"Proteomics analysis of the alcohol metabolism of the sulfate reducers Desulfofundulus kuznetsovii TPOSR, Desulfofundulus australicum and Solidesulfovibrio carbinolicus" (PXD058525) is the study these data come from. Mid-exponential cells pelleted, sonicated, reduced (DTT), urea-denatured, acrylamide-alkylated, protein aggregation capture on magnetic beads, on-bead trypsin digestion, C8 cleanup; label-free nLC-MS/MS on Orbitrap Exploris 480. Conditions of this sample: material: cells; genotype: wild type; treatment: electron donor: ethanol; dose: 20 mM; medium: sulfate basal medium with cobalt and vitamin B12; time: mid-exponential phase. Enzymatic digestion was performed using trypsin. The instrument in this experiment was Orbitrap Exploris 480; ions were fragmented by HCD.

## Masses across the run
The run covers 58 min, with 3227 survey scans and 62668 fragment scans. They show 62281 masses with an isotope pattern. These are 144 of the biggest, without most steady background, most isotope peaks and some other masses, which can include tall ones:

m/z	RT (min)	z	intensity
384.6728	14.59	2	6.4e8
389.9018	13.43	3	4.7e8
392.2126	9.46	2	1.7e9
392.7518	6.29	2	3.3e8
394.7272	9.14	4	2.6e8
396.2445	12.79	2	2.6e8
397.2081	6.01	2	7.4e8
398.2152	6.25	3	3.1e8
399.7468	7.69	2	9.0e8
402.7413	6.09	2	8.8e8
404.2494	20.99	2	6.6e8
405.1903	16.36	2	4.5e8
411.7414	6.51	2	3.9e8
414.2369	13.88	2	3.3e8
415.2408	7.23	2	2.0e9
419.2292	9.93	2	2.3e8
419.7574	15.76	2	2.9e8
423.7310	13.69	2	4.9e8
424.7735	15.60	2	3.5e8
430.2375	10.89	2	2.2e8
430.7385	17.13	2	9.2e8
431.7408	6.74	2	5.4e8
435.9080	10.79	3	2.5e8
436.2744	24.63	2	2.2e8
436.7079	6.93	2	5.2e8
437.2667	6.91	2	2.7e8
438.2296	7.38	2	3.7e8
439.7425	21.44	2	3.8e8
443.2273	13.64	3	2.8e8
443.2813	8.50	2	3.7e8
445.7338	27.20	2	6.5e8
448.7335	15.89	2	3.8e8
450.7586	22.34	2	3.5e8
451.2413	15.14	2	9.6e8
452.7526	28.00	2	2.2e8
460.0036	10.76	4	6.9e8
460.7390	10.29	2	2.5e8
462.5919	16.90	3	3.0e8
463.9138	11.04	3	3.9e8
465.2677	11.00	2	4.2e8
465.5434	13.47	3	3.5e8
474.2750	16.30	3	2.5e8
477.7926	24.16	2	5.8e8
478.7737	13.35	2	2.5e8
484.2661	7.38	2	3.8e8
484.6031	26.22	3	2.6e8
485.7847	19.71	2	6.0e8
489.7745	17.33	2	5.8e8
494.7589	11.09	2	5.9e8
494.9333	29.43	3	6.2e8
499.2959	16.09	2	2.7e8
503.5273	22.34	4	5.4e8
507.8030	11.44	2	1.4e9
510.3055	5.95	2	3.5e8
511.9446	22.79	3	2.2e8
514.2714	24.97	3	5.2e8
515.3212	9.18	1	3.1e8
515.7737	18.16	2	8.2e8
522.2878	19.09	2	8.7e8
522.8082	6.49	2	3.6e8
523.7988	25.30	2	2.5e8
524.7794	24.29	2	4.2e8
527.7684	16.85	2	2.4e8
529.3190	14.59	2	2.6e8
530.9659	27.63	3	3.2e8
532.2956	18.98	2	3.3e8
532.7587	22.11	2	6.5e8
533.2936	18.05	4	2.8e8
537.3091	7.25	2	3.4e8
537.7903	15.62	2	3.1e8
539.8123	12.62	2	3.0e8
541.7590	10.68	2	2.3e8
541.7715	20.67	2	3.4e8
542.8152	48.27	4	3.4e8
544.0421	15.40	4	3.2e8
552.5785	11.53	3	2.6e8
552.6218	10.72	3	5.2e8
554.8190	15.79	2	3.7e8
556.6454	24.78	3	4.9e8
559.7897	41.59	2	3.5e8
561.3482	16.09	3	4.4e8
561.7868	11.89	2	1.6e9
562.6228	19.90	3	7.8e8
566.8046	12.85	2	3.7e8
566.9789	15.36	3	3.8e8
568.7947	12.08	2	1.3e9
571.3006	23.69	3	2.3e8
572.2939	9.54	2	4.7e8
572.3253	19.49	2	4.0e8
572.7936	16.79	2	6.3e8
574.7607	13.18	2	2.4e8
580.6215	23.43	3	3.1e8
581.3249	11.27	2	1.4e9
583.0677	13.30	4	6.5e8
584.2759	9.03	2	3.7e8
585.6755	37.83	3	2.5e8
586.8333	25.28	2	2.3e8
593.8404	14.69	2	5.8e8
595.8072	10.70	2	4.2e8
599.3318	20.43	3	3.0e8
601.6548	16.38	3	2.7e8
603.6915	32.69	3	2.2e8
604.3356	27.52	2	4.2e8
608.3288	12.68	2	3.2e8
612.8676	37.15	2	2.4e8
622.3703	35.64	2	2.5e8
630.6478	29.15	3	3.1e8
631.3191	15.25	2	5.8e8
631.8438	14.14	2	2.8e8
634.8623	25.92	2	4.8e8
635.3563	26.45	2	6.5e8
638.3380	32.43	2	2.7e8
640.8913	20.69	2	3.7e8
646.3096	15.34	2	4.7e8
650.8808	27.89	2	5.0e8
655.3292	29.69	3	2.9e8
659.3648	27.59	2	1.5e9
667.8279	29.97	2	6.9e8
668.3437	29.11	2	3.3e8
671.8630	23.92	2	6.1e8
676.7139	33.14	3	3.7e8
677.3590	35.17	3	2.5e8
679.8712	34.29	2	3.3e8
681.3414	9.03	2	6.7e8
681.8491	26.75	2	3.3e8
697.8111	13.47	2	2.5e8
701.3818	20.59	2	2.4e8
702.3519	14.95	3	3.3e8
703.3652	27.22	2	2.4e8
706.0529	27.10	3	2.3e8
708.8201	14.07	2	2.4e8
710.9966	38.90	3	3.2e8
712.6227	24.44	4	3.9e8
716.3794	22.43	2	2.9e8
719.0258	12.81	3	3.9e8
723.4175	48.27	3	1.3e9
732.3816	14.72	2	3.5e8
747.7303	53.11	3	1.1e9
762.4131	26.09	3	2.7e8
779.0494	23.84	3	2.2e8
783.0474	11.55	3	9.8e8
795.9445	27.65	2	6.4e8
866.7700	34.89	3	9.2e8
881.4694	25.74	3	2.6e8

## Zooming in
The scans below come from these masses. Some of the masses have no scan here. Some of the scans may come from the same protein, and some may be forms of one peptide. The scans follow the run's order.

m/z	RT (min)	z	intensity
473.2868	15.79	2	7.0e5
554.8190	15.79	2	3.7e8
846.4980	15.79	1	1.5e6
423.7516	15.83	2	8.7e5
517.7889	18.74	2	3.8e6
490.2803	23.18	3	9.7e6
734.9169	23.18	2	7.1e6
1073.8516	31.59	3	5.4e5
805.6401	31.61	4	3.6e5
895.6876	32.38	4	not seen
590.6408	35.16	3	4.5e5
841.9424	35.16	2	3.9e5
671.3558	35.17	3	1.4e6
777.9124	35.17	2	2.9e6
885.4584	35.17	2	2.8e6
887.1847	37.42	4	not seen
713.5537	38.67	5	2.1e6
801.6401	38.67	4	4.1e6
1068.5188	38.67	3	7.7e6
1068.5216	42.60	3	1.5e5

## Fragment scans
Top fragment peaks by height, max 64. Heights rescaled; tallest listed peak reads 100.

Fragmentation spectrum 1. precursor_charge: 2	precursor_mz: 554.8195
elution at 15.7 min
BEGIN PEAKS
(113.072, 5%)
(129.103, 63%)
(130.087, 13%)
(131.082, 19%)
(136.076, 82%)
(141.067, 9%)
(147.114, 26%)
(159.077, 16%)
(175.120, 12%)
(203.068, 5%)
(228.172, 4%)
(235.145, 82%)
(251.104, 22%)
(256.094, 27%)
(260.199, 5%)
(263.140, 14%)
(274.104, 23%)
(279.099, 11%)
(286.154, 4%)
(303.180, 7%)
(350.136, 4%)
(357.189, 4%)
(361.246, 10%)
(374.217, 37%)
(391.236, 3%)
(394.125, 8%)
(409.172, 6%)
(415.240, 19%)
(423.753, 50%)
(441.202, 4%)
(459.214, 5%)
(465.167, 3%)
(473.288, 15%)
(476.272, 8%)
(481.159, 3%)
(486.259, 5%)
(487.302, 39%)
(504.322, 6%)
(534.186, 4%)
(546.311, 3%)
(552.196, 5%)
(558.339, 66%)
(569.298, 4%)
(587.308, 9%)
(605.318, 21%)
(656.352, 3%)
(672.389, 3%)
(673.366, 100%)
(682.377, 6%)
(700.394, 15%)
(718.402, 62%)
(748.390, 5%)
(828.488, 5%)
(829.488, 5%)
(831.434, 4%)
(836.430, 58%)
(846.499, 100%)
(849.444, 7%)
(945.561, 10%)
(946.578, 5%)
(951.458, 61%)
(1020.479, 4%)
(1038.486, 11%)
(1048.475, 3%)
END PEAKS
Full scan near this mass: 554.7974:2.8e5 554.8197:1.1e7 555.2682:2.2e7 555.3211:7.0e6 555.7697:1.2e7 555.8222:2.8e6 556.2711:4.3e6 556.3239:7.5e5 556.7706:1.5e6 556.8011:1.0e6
Potential peptides:
* YVKLEDTIK | 99%
What each peak is: {"y1-H2O": 129.103, "y1-NH3": 130.087, "immonium Y": 136.076, "y1": 147.114, "int. VK": 228.172, "a2": 235.145, "y2": 260.199, "b2": 263.140, "y3": 361.246, "b3": 391.236, "y7-NH3 2+": 415.240, "y7 2+": 423.753, "int. LEDT": 459.214, "y8 2+": 473.288, "y4": 476.272, "int. KLED": 486.259, "b4": 504.322, "precursor-NH3 2+": 546.311, "y5-H2O": 587.308, "y5": 605.318, "y6-H2O": 700.394, "y6": 718.402, "b6": 748.390, "y7-H2O": 828.488, "y7-H2O M+1": 829.488, "b7-H2O": 831.434, "y7": 846.499, "b7": 849.444, "y8": 945.561}
Probably co-isolated: ASDYDALAQR, 2+, precursor 555.27. Ions: b2 159.077, y1 175.120, b3 274.104, y2 303.180, y3 374.217, y4 487.302, b5 552.196, y5 558.339, y6 673.366, y7 836.430, y8 951.458, y9 1038.486

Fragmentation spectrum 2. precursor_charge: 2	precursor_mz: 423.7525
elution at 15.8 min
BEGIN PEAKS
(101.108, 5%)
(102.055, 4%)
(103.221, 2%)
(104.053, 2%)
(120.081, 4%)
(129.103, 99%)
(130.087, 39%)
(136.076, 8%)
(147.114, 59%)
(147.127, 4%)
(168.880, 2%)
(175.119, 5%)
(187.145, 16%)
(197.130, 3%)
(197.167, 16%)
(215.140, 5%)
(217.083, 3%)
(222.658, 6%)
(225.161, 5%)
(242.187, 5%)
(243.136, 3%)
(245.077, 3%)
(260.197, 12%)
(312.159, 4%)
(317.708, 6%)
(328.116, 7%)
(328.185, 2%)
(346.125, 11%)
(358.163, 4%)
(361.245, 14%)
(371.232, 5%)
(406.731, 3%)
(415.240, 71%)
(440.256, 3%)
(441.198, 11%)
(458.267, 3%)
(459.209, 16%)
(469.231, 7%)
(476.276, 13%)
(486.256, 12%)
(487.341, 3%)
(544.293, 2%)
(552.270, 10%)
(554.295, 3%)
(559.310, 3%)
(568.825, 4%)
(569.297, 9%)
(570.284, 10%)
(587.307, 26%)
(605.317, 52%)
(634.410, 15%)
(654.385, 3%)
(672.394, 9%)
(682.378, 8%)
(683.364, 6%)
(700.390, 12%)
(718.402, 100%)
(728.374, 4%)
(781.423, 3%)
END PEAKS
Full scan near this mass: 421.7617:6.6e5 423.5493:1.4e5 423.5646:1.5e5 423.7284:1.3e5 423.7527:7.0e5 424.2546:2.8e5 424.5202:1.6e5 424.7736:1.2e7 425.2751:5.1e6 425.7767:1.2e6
Relative to scan 1, this peptide measures about 262.13 Da lighter. Recurring here: that scan's y1, y2, y3, y4, y5 and y6. Moved by the same mass: scan 1's b4 to 242.187 (b2 here), b6 to 486.256 (b4 here), b7 to 587.307 (b5 here).
Potential peptides:
* KLEDTIK | 99%
What each peak is: {"a1": 101.108, "immonium E": 102.055, "y1-H2O": 129.103, "y1-NH3": 130.087, "y1": 147.114, "int. TI-CO": 187.145, "int. TI-H2O": 197.130, "int. TI": 215.140, "int. DT": 217.083, "b2-NH3": 225.161, "b2": 242.187, "int. LE": 243.136, "int. ED": 245.077, "y2": 260.197, "int. EDT-H2O": 328.116, "int. EDT": 346.125, "int. LED": 358.163, "y3": 361.245, "b3": 371.232, "precursor-NH3 2+": 415.240, "y4-H2O": 458.267, "int. LEDT": 459.209, "b4-NH3": 469.231, "y4": 476.276, "b4": 486.256, "a5": 559.310, "b5-H2O": 569.297, "b5-NH3": 570.284, "b5": 587.307, "y5": 605.317, "a6": 672.394, "b6-H2O": 682.378, "b6-NH3": 683.364, "b6": 700.390, "y6": 718.402}

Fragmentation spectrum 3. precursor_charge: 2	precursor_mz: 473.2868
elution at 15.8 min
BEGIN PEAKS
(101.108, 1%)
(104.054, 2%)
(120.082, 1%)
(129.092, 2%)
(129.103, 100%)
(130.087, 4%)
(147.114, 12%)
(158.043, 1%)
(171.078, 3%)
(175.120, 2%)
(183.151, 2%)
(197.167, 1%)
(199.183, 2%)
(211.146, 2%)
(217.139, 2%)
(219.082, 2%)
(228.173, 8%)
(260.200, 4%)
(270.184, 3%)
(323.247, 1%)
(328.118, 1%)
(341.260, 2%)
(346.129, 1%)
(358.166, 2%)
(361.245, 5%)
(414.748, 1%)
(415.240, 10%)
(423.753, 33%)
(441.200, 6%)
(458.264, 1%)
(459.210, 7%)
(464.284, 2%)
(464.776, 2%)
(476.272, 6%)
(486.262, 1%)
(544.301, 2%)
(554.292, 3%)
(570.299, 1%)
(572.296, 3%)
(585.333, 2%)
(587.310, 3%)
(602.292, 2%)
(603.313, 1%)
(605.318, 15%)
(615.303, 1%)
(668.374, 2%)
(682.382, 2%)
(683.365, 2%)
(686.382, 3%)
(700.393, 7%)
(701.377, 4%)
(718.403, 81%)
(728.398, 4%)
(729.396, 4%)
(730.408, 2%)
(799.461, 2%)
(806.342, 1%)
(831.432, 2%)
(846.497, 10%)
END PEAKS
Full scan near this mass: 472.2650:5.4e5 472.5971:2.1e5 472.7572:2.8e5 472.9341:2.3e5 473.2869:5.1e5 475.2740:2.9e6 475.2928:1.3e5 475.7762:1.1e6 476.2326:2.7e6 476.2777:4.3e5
Compared with scan 2, this peptide measures about 99.07 Da heavier. The peaks in common include that scan's y1, y2, y3, y4, y5 and y6. Shifted by that mass: that scan's b2 to 341.260 (b3 here), b4 to 585.333 (b5 here), b5 to 686.382 (b6 here), b6 to 799.461 (b7 here).
Potential peptides:
* VKLEDTIK | 99%
What each peak is: {"immonium K": 101.108, "y1-H2O": 129.103, "y1-NH3": 130.087, "y1": 147.114, "b2-NH3": 211.146, "b2": 228.173, "y2": 260.200, "b3-H2O": 323.247, "int. EDT-H2O": 328.118, "b3": 341.260, "int. EDT": 346.129, "int. LED": 358.166, "y3": 361.245, "y7-H2O 2+": 414.748, "y7-NH3 2+": 415.240, "y7 2+": 423.753, "y4-H2O": 458.264, "int. LEDT": 459.210, "precursor-H2O 2+": 464.284, "precursor-NH3 2+": 464.776, "y4": 476.272, "int. KLED": 486.262, "b5": 585.333, "y5-H2O": 587.310, "y5": 605.318, "b6-H2O": 668.374, "b6": 686.382, "y6-H2O": 700.393, "y6-NH3": 701.377, "y6": 718.403, "b7": 799.461, "y7": 846.497}

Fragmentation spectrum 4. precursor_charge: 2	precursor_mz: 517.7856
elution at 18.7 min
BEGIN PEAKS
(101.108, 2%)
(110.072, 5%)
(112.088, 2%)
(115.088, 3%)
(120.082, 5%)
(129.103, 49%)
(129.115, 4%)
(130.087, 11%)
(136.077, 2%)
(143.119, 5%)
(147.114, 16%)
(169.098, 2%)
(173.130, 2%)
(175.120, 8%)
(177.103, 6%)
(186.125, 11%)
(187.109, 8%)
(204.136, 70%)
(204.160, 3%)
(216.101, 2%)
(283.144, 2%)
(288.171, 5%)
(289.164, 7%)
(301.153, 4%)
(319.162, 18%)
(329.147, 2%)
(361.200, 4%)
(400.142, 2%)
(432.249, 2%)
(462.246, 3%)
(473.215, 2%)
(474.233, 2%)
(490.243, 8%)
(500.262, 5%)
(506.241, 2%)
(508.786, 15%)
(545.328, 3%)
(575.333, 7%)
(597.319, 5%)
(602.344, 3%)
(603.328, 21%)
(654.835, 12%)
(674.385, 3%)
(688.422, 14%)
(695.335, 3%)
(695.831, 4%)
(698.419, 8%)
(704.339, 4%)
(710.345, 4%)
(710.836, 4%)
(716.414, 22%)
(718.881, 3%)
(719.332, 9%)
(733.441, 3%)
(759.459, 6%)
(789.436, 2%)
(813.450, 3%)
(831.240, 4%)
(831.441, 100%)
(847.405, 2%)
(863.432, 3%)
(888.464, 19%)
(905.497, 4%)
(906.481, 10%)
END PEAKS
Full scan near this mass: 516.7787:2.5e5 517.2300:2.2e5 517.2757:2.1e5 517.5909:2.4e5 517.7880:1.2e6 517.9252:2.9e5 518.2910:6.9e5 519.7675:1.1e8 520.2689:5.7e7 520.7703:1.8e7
Potential peptides:
* GFREIIDGK | 90%
What each peak is: {"immonium K": 101.108, "immonium R-NH3": 112.088, "immonium F": 120.082, "y1-H2O": 129.103, "immonium R": 129.115, "y1-NH3": 130.087, "y1": 147.114, "a2": 177.103, "y2-H2O": 186.125, "y2-NH3": 187.109, "y2": 204.136, "y3-H2O": 301.153, "y3": 319.162, "b3": 361.200, "y4": 432.249, "a4": 462.246, "b4-NH3": 473.215, "b4": 490.243, "precursor-H2O 2+": 508.786, "y5": 545.328, "a5": 575.333, "b5": 603.328, "y6": 674.385, "a6": 688.422, "b6": 716.414, "y7-NH3": 813.450, "b7": 831.441, "b8": 888.464}

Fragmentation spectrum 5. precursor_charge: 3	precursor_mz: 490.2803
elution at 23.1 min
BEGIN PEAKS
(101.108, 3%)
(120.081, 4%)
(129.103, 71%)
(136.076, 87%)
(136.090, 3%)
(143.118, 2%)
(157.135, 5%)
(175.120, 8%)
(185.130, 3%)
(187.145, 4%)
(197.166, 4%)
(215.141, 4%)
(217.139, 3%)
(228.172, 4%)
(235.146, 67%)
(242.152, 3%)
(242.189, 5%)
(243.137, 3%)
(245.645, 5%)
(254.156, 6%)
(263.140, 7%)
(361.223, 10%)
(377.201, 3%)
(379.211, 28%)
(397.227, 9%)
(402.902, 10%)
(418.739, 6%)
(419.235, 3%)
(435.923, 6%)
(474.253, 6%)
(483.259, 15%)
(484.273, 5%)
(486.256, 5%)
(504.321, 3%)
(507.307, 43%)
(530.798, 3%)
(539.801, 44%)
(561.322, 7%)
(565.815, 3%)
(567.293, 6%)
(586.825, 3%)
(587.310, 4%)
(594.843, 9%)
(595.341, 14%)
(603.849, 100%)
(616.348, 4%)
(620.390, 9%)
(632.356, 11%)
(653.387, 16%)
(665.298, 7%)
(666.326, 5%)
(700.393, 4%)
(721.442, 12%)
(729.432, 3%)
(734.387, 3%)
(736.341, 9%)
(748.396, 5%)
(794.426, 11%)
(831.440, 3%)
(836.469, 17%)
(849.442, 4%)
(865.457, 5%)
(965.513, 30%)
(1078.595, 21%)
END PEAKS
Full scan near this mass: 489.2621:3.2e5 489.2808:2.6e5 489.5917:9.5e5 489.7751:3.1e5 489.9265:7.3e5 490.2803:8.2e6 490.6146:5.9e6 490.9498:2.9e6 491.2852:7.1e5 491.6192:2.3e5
Compared with scan 1, the neutral mass is about 360.19 Da heavier. Shared peaks include scan 1's b2, b4, b6 and b7. Moved by the same mass: scan 1's y1 to 507.307 (y4 here), y2 to 620.390 (y5 here), y3 to 721.442 (y6 here), y4 to 836.469 (y7 here), y5 to 965.513 (y8 here).
Potential peptides:
* YVKLEDTIKGFR | 99%
What each peak is: {"immonium K": 101.108, "immonium F": 120.081, "immonium Y": 136.076, "y1": 175.120, "int. TI-CO": 187.145, "int. TI": 215.141, "int. VK": 228.172, "a2": 235.146, "int. KL": 242.189, "int. LE": 243.137, "y4-NH3 2+": 245.645, "y4 2+": 254.156, "b2": 263.140, "y6 2+": 361.223, "y3": 379.211, "y10 3+": 402.902, "y7 2+": 418.739, "y11 3+": 435.923, "y8-H2O 2+": 474.253, "y8 2+": 483.259, "precursor-H2O 3+": 484.273, "int. KLED": 486.256, "b4": 504.321, "y4": 507.307, "y9-H2O 2+": 530.798, "y9 2+": 539.801, "b10-NH3 2+": 565.815, "y10-H2O 2+": 594.843, "y10-NH3 2+": 595.341, "y10 2+": 603.849, "y5": 620.390, "y11 2+": 653.387, "y6": 721.442, "b6": 748.396, "b7-H2O": 831.440, "y7": 836.469, "b7": 849.442, "y8": 965.513, "y9": 1078.595}
Probably co-isolated: IAGAVGFSTR, 2+, precursor 489.78. Ions: b2 185.130, b3 242.152, y5 567.293, b7 616.348, y8 794.426, y9 865.457

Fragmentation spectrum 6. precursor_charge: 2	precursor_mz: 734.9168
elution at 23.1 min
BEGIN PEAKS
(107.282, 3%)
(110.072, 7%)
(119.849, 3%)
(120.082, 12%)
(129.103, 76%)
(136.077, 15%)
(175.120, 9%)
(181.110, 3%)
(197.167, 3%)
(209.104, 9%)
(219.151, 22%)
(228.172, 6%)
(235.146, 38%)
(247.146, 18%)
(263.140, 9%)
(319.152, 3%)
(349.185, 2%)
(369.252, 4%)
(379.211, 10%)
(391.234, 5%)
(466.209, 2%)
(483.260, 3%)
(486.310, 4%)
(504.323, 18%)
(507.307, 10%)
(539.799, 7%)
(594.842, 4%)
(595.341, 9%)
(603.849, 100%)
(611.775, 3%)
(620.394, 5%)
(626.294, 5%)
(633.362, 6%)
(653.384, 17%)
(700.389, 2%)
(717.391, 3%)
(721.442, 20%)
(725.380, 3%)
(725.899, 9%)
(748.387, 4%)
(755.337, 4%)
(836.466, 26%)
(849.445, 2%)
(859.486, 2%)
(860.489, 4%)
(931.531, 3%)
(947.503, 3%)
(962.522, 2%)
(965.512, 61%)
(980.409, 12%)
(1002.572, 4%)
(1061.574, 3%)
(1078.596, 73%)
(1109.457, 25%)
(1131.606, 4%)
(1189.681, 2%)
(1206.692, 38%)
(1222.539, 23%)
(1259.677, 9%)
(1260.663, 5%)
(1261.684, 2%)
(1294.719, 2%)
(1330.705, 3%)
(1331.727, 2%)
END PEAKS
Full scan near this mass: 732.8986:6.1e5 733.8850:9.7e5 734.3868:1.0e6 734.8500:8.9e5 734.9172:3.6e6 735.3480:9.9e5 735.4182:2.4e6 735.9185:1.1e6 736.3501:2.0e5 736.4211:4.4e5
Same neutral mass as scan 5, in a different charge state and at about the same time. The peaks in common include that scan's y6, y7, y8, y8 2+, y9, y9 2+, y10 2+ and y11 2+.
Potential peptides:
* YVKLEDTIKGFR | 99%
What each peak is: {"immonium F": 120.082, "immonium Y": 136.077, "y1": 175.120, "int. VK": 228.172, "a2": 235.146, "b2": 263.140, "y3": 379.211, "b3": 391.234, "y8 2+": 483.260, "b4-H2O": 486.310, "b4": 504.323, "y4": 507.307, "y9 2+": 539.799, "y10-H2O 2+": 594.842, "y10-NH3 2+": 595.341, "y10 2+": 603.849, "y5": 620.394, "b5": 633.362, "y11 2+": 653.384, "y6": 721.442, "precursor-H2O 2+": 725.899, "b6": 748.387, "y7": 836.466, "b7": 849.445, "y8-H2O": 947.503, "b8": 962.522, "y8": 965.512, "y9-NH3": 1061.574, "y9": 1078.596, "y10-NH3": 1189.681, "y10": 1206.692, "b11": 1294.719}

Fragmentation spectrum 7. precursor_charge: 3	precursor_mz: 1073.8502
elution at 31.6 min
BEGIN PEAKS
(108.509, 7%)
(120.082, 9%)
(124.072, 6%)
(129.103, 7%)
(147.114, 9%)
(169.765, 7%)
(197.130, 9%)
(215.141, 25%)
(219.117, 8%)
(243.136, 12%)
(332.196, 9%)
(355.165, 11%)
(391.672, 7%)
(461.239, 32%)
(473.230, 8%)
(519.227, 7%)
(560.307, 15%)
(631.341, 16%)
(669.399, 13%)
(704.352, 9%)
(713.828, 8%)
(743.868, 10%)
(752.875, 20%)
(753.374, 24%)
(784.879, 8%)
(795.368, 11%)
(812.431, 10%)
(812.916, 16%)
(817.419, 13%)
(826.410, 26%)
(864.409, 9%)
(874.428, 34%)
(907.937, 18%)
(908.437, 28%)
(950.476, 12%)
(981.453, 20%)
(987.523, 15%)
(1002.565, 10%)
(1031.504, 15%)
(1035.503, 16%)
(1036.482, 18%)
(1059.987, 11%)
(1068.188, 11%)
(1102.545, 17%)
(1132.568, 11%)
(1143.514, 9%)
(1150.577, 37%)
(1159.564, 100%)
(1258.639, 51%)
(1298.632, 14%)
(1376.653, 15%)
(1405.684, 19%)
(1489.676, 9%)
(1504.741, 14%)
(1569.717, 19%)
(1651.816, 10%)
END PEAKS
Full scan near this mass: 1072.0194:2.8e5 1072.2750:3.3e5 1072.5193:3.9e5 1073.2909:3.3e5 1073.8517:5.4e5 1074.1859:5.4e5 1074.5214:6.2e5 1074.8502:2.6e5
Potential peptides:
* EIIDGKHDELPEGAFYM(+15.99)VGDINEAVENAK | 99%
What each peak is: {"immonium F": 120.082, "y1-H2O": 129.103, "y1": 147.114, "a2": 215.141, "b2": 243.136, "y3": 332.196, "int. PEGA": 355.165, "y4": 461.239, "y5": 560.307, "y6": 631.341, "b14-H2O 2+": 743.868, "b14 2+": 752.875, "b14 2+ M+1": 753.374, "y14 2+": 784.879, "b15 2+": 826.410, "y8": 874.428, "b16 2+": 907.937, "b8": 908.437, "b17 2+": 981.453, "y9": 987.523, "y19 2+": 1035.503, "precursor-NH3 3+": 1068.188, "y10": 1102.545, "b10-H2O": 1132.568, "b10": 1150.577, "y11": 1159.564, "y12": 1258.639, "b12": 1376.653, "y13": 1405.684, "b14": 1504.741, "b15": 1651.816}

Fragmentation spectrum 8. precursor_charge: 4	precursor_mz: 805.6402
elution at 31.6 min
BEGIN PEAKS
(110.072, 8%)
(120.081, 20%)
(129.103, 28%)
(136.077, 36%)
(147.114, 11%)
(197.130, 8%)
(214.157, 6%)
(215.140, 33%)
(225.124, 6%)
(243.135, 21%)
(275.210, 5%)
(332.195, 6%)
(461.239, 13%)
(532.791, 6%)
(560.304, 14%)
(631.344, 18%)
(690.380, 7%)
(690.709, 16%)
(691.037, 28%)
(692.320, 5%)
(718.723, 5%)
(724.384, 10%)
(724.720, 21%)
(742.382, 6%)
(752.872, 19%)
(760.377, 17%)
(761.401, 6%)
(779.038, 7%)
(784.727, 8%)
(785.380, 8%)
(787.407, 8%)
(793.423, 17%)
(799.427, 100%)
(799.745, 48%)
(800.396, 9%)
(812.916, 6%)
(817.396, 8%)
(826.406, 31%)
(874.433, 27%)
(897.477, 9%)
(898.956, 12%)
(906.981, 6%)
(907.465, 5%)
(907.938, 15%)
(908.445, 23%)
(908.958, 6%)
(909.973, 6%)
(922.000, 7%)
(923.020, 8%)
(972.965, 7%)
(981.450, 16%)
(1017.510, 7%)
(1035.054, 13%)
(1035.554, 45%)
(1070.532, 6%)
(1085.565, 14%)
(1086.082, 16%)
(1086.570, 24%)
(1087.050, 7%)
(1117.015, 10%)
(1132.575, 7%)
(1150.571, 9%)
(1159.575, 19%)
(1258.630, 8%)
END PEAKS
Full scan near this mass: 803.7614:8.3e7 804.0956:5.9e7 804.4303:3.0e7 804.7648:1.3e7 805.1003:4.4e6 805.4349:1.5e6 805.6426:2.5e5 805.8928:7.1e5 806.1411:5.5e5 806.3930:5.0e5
Same neutral mass as scan 7, in a different charge state and at about the same time. The peaks in common include that scan's y1, y3, y4, y5, y6, y8, y11 and y12.
Potential peptides:
* EIIDGKHDELPEGAFYM(+15.99)VGDINEAVENAK | 99%
What each peak is: {"immonium H": 110.072, "immonium F": 120.081, "y1-H2O": 129.103, "immonium Y": 136.077, "y1": 147.114, "a2": 215.140, "b2-H2O": 225.124, "b2": 243.135, "y3": 332.195, "y4": 461.239, "y5": 560.304, "y6": 631.344, "y7-H2O": 742.382, "b14 2+": 752.872, "y7": 760.377, "b7": 793.423, "b15-H2O 2+": 817.396, "b15 2+": 826.406, "y8": 874.433, "b16 2+": 907.938, "b8": 908.445, "b17 2+": 981.450, "b20 2+": 1117.015, "b10-H2O": 1132.575, "b10": 1150.571, "y11": 1159.575, "y12": 1258.630}

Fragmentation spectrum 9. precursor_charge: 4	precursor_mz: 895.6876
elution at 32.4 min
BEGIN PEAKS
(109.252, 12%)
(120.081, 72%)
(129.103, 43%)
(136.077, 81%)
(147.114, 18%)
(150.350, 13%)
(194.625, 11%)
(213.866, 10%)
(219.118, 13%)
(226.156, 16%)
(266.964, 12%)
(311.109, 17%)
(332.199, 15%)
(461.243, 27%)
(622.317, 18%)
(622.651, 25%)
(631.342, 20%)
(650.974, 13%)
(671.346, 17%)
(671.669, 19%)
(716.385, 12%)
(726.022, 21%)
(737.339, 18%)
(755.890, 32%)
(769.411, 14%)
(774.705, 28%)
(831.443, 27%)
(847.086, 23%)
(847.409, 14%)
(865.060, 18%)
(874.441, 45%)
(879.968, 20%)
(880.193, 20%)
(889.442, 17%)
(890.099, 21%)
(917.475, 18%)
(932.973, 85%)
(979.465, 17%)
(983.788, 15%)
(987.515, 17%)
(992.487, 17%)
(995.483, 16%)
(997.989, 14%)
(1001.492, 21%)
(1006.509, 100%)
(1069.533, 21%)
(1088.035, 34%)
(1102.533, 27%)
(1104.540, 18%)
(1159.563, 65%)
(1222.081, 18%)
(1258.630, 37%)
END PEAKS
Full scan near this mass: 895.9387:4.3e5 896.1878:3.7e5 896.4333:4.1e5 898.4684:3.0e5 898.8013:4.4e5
Compared with scan 8, the neutral mass is about 360.19 Da heavier. The peaks in common include scan 8's y1, y3, y4, y6, y8, y11 and y12. Shifted by that mass, divided by the ion's charge: scan 8's b14 2+ to 932.973 (b17 2+ here), b15 2+ to 1006.509 (b18 2+ here), b16 2+ to 1088.035 (b19 2+ here).
Potential peptides:
* GFREIIDGKHDELPEGAFYM(+15.99)VGDINEAVENAK | 90%
What each peak is: {"immonium F": 120.081, "y1-H2O": 129.103, "immonium Y": 136.077, "y1": 147.114, "int. YM(+15.99)": 311.109, "y3": 332.199, "y4": 461.243, "b17 3+": 622.317, "b17 3+ M+1": 622.651, "y6": 631.342, "b18 3+": 671.346, "b13 2+": 755.890, "b20 3+": 774.705, "b7": 831.443, "b23 3+": 865.060, "y8": 874.441, "b17 2+": 932.973, "b26 3+": 983.788, "y9": 987.515, "b18-NH3 2+": 997.989, "b18 2+": 1006.509, "b19 2+": 1088.035, "y10": 1102.533, "y11": 1159.563, "y12": 1258.630}

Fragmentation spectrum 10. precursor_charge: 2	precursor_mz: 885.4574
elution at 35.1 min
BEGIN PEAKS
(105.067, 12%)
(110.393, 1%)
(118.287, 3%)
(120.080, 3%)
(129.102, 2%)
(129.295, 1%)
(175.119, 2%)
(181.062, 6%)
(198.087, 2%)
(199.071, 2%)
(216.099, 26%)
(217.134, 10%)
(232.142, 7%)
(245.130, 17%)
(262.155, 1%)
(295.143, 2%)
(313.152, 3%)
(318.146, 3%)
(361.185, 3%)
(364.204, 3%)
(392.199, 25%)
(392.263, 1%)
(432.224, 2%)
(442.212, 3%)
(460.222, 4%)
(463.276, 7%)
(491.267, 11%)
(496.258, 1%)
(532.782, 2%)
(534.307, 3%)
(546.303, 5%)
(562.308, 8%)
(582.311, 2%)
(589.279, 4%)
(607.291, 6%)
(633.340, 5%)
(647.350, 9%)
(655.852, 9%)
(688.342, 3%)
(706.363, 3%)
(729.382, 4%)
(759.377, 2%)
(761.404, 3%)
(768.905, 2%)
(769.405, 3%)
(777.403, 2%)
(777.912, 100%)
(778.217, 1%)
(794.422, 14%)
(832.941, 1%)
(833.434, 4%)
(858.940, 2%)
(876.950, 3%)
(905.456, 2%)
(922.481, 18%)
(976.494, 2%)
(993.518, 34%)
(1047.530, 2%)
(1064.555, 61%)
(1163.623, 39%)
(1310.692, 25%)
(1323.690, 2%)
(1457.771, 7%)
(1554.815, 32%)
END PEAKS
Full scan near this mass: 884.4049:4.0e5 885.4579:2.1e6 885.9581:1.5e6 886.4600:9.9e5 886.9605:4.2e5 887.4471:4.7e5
Potential peptides:
* SQPFFVAAQFTGKEGR | 99%
What each peak is: {"immonium F": 120.080, "y1": 175.119, "b2-H2O": 198.087, "b2-NH3": 199.071, "b2": 216.099, "int. PF-CO": 217.134, "y2": 232.142, "int. PF": 245.130, "b3-H2O": 295.143, "b3": 313.152, "y3": 361.185, "int. PFF": 392.199, "a4": 432.224, "b4-H2O": 442.212, "b4": 460.222, "int. PFFV": 491.267, "y10 2+": 532.782, "y5": 546.303, "int. PFFVA": 562.308, "y11 2+": 582.311, "b5-H2O": 589.279, "b5": 607.291, "int. PFFVAA": 633.340, "y6": 647.350, "y12 2+": 655.852, "b6": 706.363, "y13 2+": 729.382, "y14-H2O 2+": 768.905, "y14-NH3 2+": 769.405, "b7": 777.403, "y14 2+": 777.912, "y7": 794.422, "y15-H2O 2+": 832.941, "y15-NH3 2+": 833.434, "precursor-NH3 2+": 876.950, "y8-NH3": 905.456, "y8": 922.481, "b9": 976.494, "y9": 993.518, "y10-NH3": 1047.530, "y10": 1064.555, "y11": 1163.623, "y12": 1310.692, "y13": 1457.771, "y14": 1554.815}

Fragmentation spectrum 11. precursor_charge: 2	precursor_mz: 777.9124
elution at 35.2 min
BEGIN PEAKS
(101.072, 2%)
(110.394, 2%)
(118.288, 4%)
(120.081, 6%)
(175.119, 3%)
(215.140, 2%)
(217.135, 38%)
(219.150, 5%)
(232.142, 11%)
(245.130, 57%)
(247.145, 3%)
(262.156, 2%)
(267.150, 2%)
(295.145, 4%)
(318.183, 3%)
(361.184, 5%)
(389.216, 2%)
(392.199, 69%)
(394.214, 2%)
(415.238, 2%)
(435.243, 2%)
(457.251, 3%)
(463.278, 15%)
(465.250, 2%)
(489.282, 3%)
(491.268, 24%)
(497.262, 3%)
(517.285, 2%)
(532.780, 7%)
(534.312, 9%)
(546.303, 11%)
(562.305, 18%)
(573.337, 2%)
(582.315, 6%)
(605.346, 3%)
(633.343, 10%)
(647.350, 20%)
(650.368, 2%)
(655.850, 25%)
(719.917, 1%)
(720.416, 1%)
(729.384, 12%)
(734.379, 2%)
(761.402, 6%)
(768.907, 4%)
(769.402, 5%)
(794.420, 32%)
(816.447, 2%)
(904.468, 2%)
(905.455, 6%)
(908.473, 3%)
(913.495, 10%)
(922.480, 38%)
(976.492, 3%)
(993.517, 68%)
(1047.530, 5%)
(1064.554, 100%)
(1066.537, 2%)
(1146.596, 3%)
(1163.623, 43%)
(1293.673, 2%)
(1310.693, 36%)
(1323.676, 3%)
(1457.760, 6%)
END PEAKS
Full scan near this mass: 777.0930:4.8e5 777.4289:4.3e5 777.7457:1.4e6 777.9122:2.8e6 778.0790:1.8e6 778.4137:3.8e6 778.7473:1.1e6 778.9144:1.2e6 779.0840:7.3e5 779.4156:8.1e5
Compared with scan 10, the neutral mass is about 215.09 Da lighter. Shared peaks include scan 10's y10, y10 2+, y11, y11 2+, y12, y12 2+, y13 and y13 2+. Moved by the same mass: scan 10's b4 to 245.130 (b2 here), b5 to 392.199 (b3 here), b6 to 491.268 (b4 here), b7 to 562.305 (b5 here), b9 to 761.402 (b7 here).
Potential peptides:
* PFFVAAQFTGKEGR | 99%
What each peak is: {"immonium Q": 101.072, "immonium F": 120.081, "y1": 175.119, "a2": 217.135, "int. FV-CO": 219.150, "y2": 232.142, "b2": 245.130, "int. FV": 247.145, "int. FF-CO": 267.150, "int. FF": 295.145, "int. FVA": 318.183, "y3": 361.184, "b3": 392.199, "int. FFV": 394.214, "int. FFVA": 465.250, "y4": 489.282, "b4": 491.268, "y9 2+": 497.262, "y10 2+": 532.780, "a5": 534.312, "y5": 546.303, "b5": 562.305, "y11 2+": 582.315, "a6": 605.346, "b6": 633.343, "y6": 647.350, "y12 2+": 655.850, "y13 2+": 729.384, "b7": 761.402, "precursor-H2O 2+": 768.907, "precursor-NH3 2+": 769.402, "y7": 794.420, "y8-H2O": 904.468, "y8-NH3": 905.455, "b8": 908.473, "y8": 922.480, "y9-NH3": 976.492, "y9": 993.517, "y10-NH3": 1047.530, "y10": 1064.554, "b10": 1066.537, "y11-NH3": 1146.596, "y11": 1163.623, "y12-NH3": 1293.673, "y12": 1310.693, "b12": 1323.676, "y13": 1457.760}

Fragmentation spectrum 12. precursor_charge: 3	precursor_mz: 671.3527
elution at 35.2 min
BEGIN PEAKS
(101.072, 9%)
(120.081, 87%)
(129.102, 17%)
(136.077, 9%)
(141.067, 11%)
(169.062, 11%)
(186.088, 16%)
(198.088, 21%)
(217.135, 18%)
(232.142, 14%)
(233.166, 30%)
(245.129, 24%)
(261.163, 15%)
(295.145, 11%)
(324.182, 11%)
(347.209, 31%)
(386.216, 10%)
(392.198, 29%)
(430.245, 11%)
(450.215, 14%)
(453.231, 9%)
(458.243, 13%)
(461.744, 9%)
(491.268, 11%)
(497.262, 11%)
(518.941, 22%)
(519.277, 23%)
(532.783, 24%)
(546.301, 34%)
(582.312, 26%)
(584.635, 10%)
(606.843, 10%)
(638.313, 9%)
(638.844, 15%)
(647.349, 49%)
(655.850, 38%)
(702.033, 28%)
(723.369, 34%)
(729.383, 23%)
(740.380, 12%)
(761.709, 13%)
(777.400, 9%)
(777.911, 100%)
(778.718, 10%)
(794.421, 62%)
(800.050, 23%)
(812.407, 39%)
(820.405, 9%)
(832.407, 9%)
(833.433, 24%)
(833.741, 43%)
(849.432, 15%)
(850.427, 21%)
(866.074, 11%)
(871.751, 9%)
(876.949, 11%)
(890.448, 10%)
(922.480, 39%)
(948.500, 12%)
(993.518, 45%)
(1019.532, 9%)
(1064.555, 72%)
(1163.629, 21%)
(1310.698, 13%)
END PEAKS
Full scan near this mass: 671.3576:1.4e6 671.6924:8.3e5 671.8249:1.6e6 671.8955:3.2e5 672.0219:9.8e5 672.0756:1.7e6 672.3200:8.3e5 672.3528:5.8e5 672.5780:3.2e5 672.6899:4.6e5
Relative to scan 10, the neutral mass is about 242.14 Da heavier. The two peak together, so the shorter may have broken off the longer in the ion source. Recurring here: that scan's y10, y10 2+, y11, y11 2+, y12, y12 2+, y13 2+ and y14 2+. Shifted by that mass: that scan's b2 to 458.243 (b4 here), b5 to 849.432 (b7 here), b6 to 948.500 (b8 here), b7 to 1019.532 (b9 here).
Potential peptides:
* FLS(-18.01)QPFFVAAQFTGKEGR | 90%
What each peak is: {"immonium Q": 101.072, "immonium F": 120.081, "int. S(-18.01)Q": 198.088, "int. PF-CO": 217.135, "y2": 232.142, "a2": 233.166, "int. PF": 245.129, "b2": 261.163, "int. FF": 295.145, "y6 2+": 324.182, "int. PFF": 392.198, "a4": 430.245, "y8-NH3 2+": 453.231, "b4": 458.243, "y8 2+": 461.744, "int. PFFV": 491.268, "y9 2+": 497.262, "y10 2+": 532.783, "y5": 546.301, "y11 2+": 582.312, "y16 3+": 584.635, "y6": 647.349, "y12 2+": 655.850, "y13 2+": 729.383, "y7-NH3": 777.400, "y14 2+": 777.911, "y7": 794.421, "b7-NH3": 832.407, "y15-NH3 2+": 833.433, "b7": 849.432, "y8": 922.480, "b8": 948.500, "y9": 993.518, "b9": 1019.532, "y10": 1064.555, "y11": 1163.629, "y12": 1310.698}

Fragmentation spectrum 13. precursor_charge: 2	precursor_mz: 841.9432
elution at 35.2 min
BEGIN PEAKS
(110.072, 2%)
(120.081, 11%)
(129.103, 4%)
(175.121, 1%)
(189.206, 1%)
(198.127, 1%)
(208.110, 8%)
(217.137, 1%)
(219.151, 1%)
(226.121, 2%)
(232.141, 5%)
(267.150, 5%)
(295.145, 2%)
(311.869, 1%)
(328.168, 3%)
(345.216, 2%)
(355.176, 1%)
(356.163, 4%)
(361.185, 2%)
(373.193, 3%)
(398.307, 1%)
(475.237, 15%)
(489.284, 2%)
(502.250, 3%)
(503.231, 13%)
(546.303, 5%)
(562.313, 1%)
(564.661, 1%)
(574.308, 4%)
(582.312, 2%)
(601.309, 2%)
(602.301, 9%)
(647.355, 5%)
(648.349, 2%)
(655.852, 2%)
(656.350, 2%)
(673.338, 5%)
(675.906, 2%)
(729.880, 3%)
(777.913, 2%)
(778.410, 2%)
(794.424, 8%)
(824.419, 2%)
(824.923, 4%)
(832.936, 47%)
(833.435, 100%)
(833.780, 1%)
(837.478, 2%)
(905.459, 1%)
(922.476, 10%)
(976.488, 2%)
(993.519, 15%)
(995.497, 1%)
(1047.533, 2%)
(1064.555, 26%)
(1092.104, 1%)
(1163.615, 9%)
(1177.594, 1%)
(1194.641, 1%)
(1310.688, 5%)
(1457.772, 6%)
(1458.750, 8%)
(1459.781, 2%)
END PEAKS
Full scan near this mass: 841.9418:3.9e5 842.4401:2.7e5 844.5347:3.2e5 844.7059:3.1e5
Compared with scan 10, the neutral mass is about 87.03 Da lighter. The two peak together, so the shorter may have broken off the longer in the ion source. The peaks in common include scan 10's y9, y10, y11, y11 2+, y12, y12 2+, y13 and y14 2+. Shifted by that mass: scan 10's b3 to 226.121 (b2 here), b4 to 373.193 (b3 here).
Potential peptides:
* QPFFVAAQFTGKEGR | 99%
What each peak is: {"immonium F": 120.081, "y1": 175.121, "a2": 198.127, "b2-H2O": 208.110, "b2": 226.121, "y2": 232.141, "int. FF-CO": 267.150, "int. FF": 295.145, "b3-H2O": 355.176, "b3-NH3": 356.163, "y3": 361.185, "b3": 373.193, "y4": 489.284, "b4-H2O": 502.250, "b4-NH3": 503.231, "y5": 546.303, "y11 2+": 582.312, "b5-H2O": 601.309, "b5-NH3": 602.301, "y6": 647.355, "y12 2+": 655.852, "y12 2+ M+1": 656.350, "b6-NH3": 673.338, "y14 2+": 777.913, "y14 2+ M+1": 778.410, "y7": 794.424, "precursor-H2O 2+": 832.936, "precursor-NH3 2+": 833.435, "y8-NH3": 905.459, "y8": 922.476, "y9-NH3": 976.488, "y9": 993.519, "y10-NH3": 1047.533, "y10": 1064.555, "y11": 1163.615, "b11-NH3": 1177.594, "y12": 1310.688, "y13": 1457.772}

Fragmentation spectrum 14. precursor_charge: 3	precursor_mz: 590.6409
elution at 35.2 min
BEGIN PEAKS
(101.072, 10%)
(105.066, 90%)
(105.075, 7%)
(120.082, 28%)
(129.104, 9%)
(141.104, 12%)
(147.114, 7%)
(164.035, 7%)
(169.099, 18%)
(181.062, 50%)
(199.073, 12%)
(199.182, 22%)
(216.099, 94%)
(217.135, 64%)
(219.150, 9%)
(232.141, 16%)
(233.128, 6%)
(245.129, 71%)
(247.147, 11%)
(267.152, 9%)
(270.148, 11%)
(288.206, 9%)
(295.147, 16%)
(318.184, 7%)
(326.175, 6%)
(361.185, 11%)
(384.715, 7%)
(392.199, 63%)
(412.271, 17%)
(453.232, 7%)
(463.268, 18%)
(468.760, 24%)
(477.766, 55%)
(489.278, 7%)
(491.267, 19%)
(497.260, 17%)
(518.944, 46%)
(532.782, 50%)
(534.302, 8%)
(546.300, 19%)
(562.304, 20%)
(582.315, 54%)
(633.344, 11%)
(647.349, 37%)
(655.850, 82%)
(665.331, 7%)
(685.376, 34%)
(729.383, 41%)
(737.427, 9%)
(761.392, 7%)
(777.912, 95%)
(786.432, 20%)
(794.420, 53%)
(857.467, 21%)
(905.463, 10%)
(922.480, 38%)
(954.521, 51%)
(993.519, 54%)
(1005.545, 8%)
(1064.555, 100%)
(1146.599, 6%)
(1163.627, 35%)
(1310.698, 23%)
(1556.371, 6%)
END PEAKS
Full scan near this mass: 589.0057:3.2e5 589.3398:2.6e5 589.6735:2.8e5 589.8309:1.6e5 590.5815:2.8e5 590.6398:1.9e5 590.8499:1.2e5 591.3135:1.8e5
Same neutral mass as scan 10, at another charge and at about the same time. Recurring here: that scan's y10, y10 2+, y11, y11 2+, y12, y12 2+, y13 2+ and y14 2+.
Potential peptides:
* SQPFFVAAQFTGKEGR | 99%
What each peak is: {"immonium Q": 101.072, "immonium F": 120.082, "b2-NH3": 199.073, "b2": 216.099, "int. PF-CO": 217.135, "int. FV-CO": 219.150, "y2": 232.141, "int. PF": 245.129, "int. FV": 247.147, "int. FF-CO": 267.152, "int. FF": 295.147, "int. FVA": 318.184, "y3": 361.185, "int. PFF": 392.199, "y8-NH3 2+": 453.232, "y4": 489.278, "int. PFFV": 491.267, "y9 2+": 497.260, "y14 3+": 518.944, "y10 2+": 532.782, "y5": 546.300, "int. PFFVA": 562.304, "y11 2+": 582.315, "int. PFFVAA": 633.344, "y6": 647.349, "y12 2+": 655.850, "y13 2+": 729.383, "y14 2+": 777.912, "y7": 794.420, "y8-NH3": 905.463, "y8": 922.480, "y9": 993.519, "y10": 1064.555, "y11-NH3": 1146.599, "y11": 1163.627, "y12": 1310.698}

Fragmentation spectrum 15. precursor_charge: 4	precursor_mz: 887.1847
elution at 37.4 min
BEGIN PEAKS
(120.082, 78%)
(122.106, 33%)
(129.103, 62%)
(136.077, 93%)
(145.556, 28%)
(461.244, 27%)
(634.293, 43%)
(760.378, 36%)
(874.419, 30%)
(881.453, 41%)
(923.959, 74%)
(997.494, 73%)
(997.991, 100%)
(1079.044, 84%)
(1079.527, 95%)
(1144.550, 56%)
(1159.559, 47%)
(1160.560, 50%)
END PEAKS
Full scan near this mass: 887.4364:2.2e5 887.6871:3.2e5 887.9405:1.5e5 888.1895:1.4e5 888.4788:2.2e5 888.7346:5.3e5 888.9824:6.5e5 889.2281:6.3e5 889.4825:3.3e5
Potential peptides:
* GFREIID(-18.01)GKHDELPEGAFYMVGDINEAVENAK | 10%
* GFREIIDGKHD(-18.01)ELPEGAFYMVGDINEAVENAK | 10%
* something else | 80%
Too few site-determining ions to place the modification firmly.
What each peak is (first sequence): {"immonium F": 120.082, "y1-H2O": 129.103, "immonium Y": 136.077, "y4": 461.244, "y7": 760.378, "y8": 874.419, "b17 2+": 923.959, "b18 2+": 997.494, "b18 2+ M+1": 997.991, "b19 2+": 1079.044, "b20 2+": 1144.550, "y11": 1159.559, "y11 M+1": 1160.560}

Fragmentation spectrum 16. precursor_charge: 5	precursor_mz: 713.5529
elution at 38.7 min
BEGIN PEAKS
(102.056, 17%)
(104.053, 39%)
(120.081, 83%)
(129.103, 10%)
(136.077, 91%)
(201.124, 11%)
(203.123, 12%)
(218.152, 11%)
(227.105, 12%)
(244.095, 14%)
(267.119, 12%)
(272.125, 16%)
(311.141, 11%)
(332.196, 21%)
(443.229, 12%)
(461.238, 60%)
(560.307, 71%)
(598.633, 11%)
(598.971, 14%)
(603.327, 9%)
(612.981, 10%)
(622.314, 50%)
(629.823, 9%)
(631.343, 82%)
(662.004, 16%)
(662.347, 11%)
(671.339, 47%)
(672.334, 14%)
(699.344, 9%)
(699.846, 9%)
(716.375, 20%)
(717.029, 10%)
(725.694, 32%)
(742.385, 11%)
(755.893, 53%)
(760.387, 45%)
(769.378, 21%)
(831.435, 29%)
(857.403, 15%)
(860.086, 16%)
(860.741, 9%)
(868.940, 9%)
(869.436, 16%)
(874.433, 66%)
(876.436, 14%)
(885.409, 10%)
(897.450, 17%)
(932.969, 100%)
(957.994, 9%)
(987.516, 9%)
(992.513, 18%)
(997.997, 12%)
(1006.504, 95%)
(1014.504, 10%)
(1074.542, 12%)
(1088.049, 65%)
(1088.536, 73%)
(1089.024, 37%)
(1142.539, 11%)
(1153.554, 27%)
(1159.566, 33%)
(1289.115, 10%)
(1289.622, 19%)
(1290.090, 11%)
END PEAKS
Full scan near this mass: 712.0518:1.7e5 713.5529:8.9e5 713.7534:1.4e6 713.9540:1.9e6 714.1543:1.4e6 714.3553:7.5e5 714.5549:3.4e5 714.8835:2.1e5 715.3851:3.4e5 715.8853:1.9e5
Relative to scan 9, the neutral mass is about 15.99 Da lighter. Recurring here: scan 9's b18 2+, b18 3+, y3, y4, y6, y8, y9 and y11. Shifted by that mass, divided by the ion's charge: that scan's b20 3+ to 769.378.
Potential peptides:
* GFREIIDGKHDELPEGAFYMVGDINEAVENAK | 99%
What each peak is: {"immonium E": 102.056, "immonium M": 104.053, "immonium F": 120.081, "y1-H2O": 129.103, "immonium Y": 136.077, "y2-NH3": 201.124, "y2": 218.152, "int. PE": 227.105, "int. NE": 244.095, "int. VGD": 272.125, "int. FY": 311.141, "y3": 332.196, "y4-H2O": 443.229, "y4": 461.238, "y5": 560.307, "b16 3+": 598.633, "b16 3+ M+1": 598.971, "b5": 603.327, "b17 3+": 622.314, "y12 2+": 629.823, "y6": 631.343, "b18 3+": 671.339, "b12 2+": 699.344, "b12 2+ M+1": 699.846, "b19 3+": 725.694, "y7-H2O": 742.385, "b13 2+": 755.893, "y7": 760.387, "b20 3+": 769.378, "b7": 831.435, "y8-NH3": 857.403, "b15 2+": 868.940, "b15 2+ M+1": 869.436, "y8": 874.433, "b16 2+": 897.450, "b17 2+": 932.969, "y9": 987.516, "b18-NH3 2+": 997.997, "b18 2+": 1006.504, "y11-NH3": 1142.539, "b20 2+": 1153.554, "y11": 1159.566, "b23 2+": 1289.115, "b23 2+ M+1": 1289.622}

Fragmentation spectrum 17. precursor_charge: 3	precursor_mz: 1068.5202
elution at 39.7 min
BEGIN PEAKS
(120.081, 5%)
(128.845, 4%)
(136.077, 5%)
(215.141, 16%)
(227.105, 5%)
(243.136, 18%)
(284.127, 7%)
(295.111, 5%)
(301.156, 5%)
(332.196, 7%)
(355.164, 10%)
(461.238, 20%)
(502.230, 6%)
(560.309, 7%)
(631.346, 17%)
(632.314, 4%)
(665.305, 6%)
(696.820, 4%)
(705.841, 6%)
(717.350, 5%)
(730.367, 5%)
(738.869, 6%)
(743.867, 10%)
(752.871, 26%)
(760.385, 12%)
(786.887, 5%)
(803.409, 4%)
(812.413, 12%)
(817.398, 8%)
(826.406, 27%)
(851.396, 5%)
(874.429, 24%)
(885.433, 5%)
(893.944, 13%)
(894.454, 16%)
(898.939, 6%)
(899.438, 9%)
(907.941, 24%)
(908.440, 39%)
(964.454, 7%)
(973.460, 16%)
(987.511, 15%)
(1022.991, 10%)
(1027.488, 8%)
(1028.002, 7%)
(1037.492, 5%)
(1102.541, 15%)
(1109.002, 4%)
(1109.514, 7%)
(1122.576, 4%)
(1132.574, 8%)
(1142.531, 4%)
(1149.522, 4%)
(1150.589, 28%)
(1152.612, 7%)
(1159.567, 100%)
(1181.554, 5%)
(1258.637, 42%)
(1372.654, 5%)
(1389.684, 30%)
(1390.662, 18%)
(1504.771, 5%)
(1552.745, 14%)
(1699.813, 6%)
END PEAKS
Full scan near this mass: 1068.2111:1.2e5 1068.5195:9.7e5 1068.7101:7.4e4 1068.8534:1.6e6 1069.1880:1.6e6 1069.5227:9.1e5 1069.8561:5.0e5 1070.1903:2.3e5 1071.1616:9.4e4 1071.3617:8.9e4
Against scan 7, this peptide measures about 15.99 Da lighter. Recurring here: that scan's y4, y5, y6, y8, y9, y10, y11 and y12. Shifted by that mass, divided by the ion's charge: scan 7's b17 2+ to 973.460, y13 to 1389.684, y19 2+ to 1027.488.
Potential peptides:
* EIIDGKHDELPEGAFYMVGDINEAVENAK | 99%
What each peak is: {"immonium F": 120.081, "immonium Y": 136.077, "a2": 215.141, "int. PE": 227.105, "b2": 243.136, "int. PEG": 284.127, "int. YM": 295.111, "y3": 332.196, "int. PEGA": 355.164, "y4": 461.238, "int. PEGAF": 502.230, "y5": 560.309, "y6": 631.346, "b13 2+": 717.350, "b14-H2O 2+": 743.867, "b14 2+": 752.871, "y7": 760.385, "b15-H2O 2+": 817.398, "b15 2+": 826.406, "y8": 874.429, "b16-H2O 2+": 898.939, "b16-NH3 2+": 899.438, "b16 2+": 907.941, "b8": 908.440, "b17-H2O 2+": 964.454, "b17 2+": 973.460, "y9": 987.511, "b18 2+": 1022.991, "y19 2+": 1027.488, "b9": 1037.492, "y10": 1102.541, "b20 2+": 1109.002, "b10-H2O": 1132.574, "y11-NH3": 1142.531, "b10": 1150.589, "y11": 1159.567, "y12": 1258.637, "y13-NH3": 1372.654, "y13": 1389.684, "y14": 1552.745, "y15": 1699.813}

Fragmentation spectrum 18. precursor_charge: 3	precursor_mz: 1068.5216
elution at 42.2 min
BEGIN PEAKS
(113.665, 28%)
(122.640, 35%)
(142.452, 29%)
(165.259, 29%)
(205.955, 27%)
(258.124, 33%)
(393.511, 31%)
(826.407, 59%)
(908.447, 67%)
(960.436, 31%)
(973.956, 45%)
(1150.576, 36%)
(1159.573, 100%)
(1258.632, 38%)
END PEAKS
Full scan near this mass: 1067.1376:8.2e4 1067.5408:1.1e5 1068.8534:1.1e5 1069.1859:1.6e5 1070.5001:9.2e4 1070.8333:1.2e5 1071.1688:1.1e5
Same precursor as scan 17, but 3 min later. The peaks in common include scan 17's b8, b10, b15 2+, y11 and y12.
Potential peptides:
* EIIDGKHDELPEGAFYMVGDINEAVENAK | 60%
* something else | 40%
What each peak is: {"b15 2+": 826.407, "b8": 908.447, "b10": 1150.576, "y11": 1159.573, "y12": 1258.632}

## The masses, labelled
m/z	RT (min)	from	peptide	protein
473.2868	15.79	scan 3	VKLEDTIK	atpD
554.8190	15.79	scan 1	YVKLEDTIK	atpD
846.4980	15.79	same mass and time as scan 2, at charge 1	KLEDTIK	atpD
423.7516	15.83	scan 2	KLEDTIK	atpD
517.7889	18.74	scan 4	GFREIIDGK	atpD
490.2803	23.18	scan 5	YVKLEDTIKGFR	atpD
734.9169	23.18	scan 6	YVKLEDTIKGFR	atpD
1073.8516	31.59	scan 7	EIIDGKHDELPEGAFYM(+15.99)VGDINEAVENAK	atpD
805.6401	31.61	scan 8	EIIDGKHDELPEGAFYM(+15.99)VGDINEAVENAK	atpD
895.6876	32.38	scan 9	GFREIIDGKHDELPEGAFYM(+15.99)VGDINEAVENAK	atpD
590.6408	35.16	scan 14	SQPFFVAAQFTGKEGR	atpD
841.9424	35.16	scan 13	QPFFVAAQFTGKEGR	atpD
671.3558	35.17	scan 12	FLS(-18.01)QPFFVAAQFTGKEGR	atpD
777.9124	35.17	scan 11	PFFVAAQFTGKEGR	atpD
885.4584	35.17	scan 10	SQPFFVAAQFTGKEGR	atpD
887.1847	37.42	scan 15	GFREIID(-18.01)GKHDELPEGAFYMVGDINEAVENAK (only a guess)	atpD, if the peptide is right
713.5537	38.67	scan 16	GFREIIDGKHDELPEGAFYMVGDINEAVENAK	atpD
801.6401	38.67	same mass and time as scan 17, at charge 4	EIIDGKHDELPEGAFYMVGDINEAVENAK	atpD
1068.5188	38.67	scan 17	EIIDGKHDELPEGAFYMVGDINEAVENAK	atpD
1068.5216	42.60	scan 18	EIIDGKHDELPEGAFYMVGDINEAVENAK (uncertain)	atpD, if the peptide is right

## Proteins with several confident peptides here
- Scans 1, 2, 3, 4, 5, 6, 7, 8, 9, 10, 11, 12, 13, 14, 16 and 17: 11 peptides of ATP synthase subunit beta (atpD, A0A4P6I4U9, Solidesulfovibrio carbinolicus). These scans cover residues 410-468 of its 470 residues. Scans 15 and 18 may belong here too.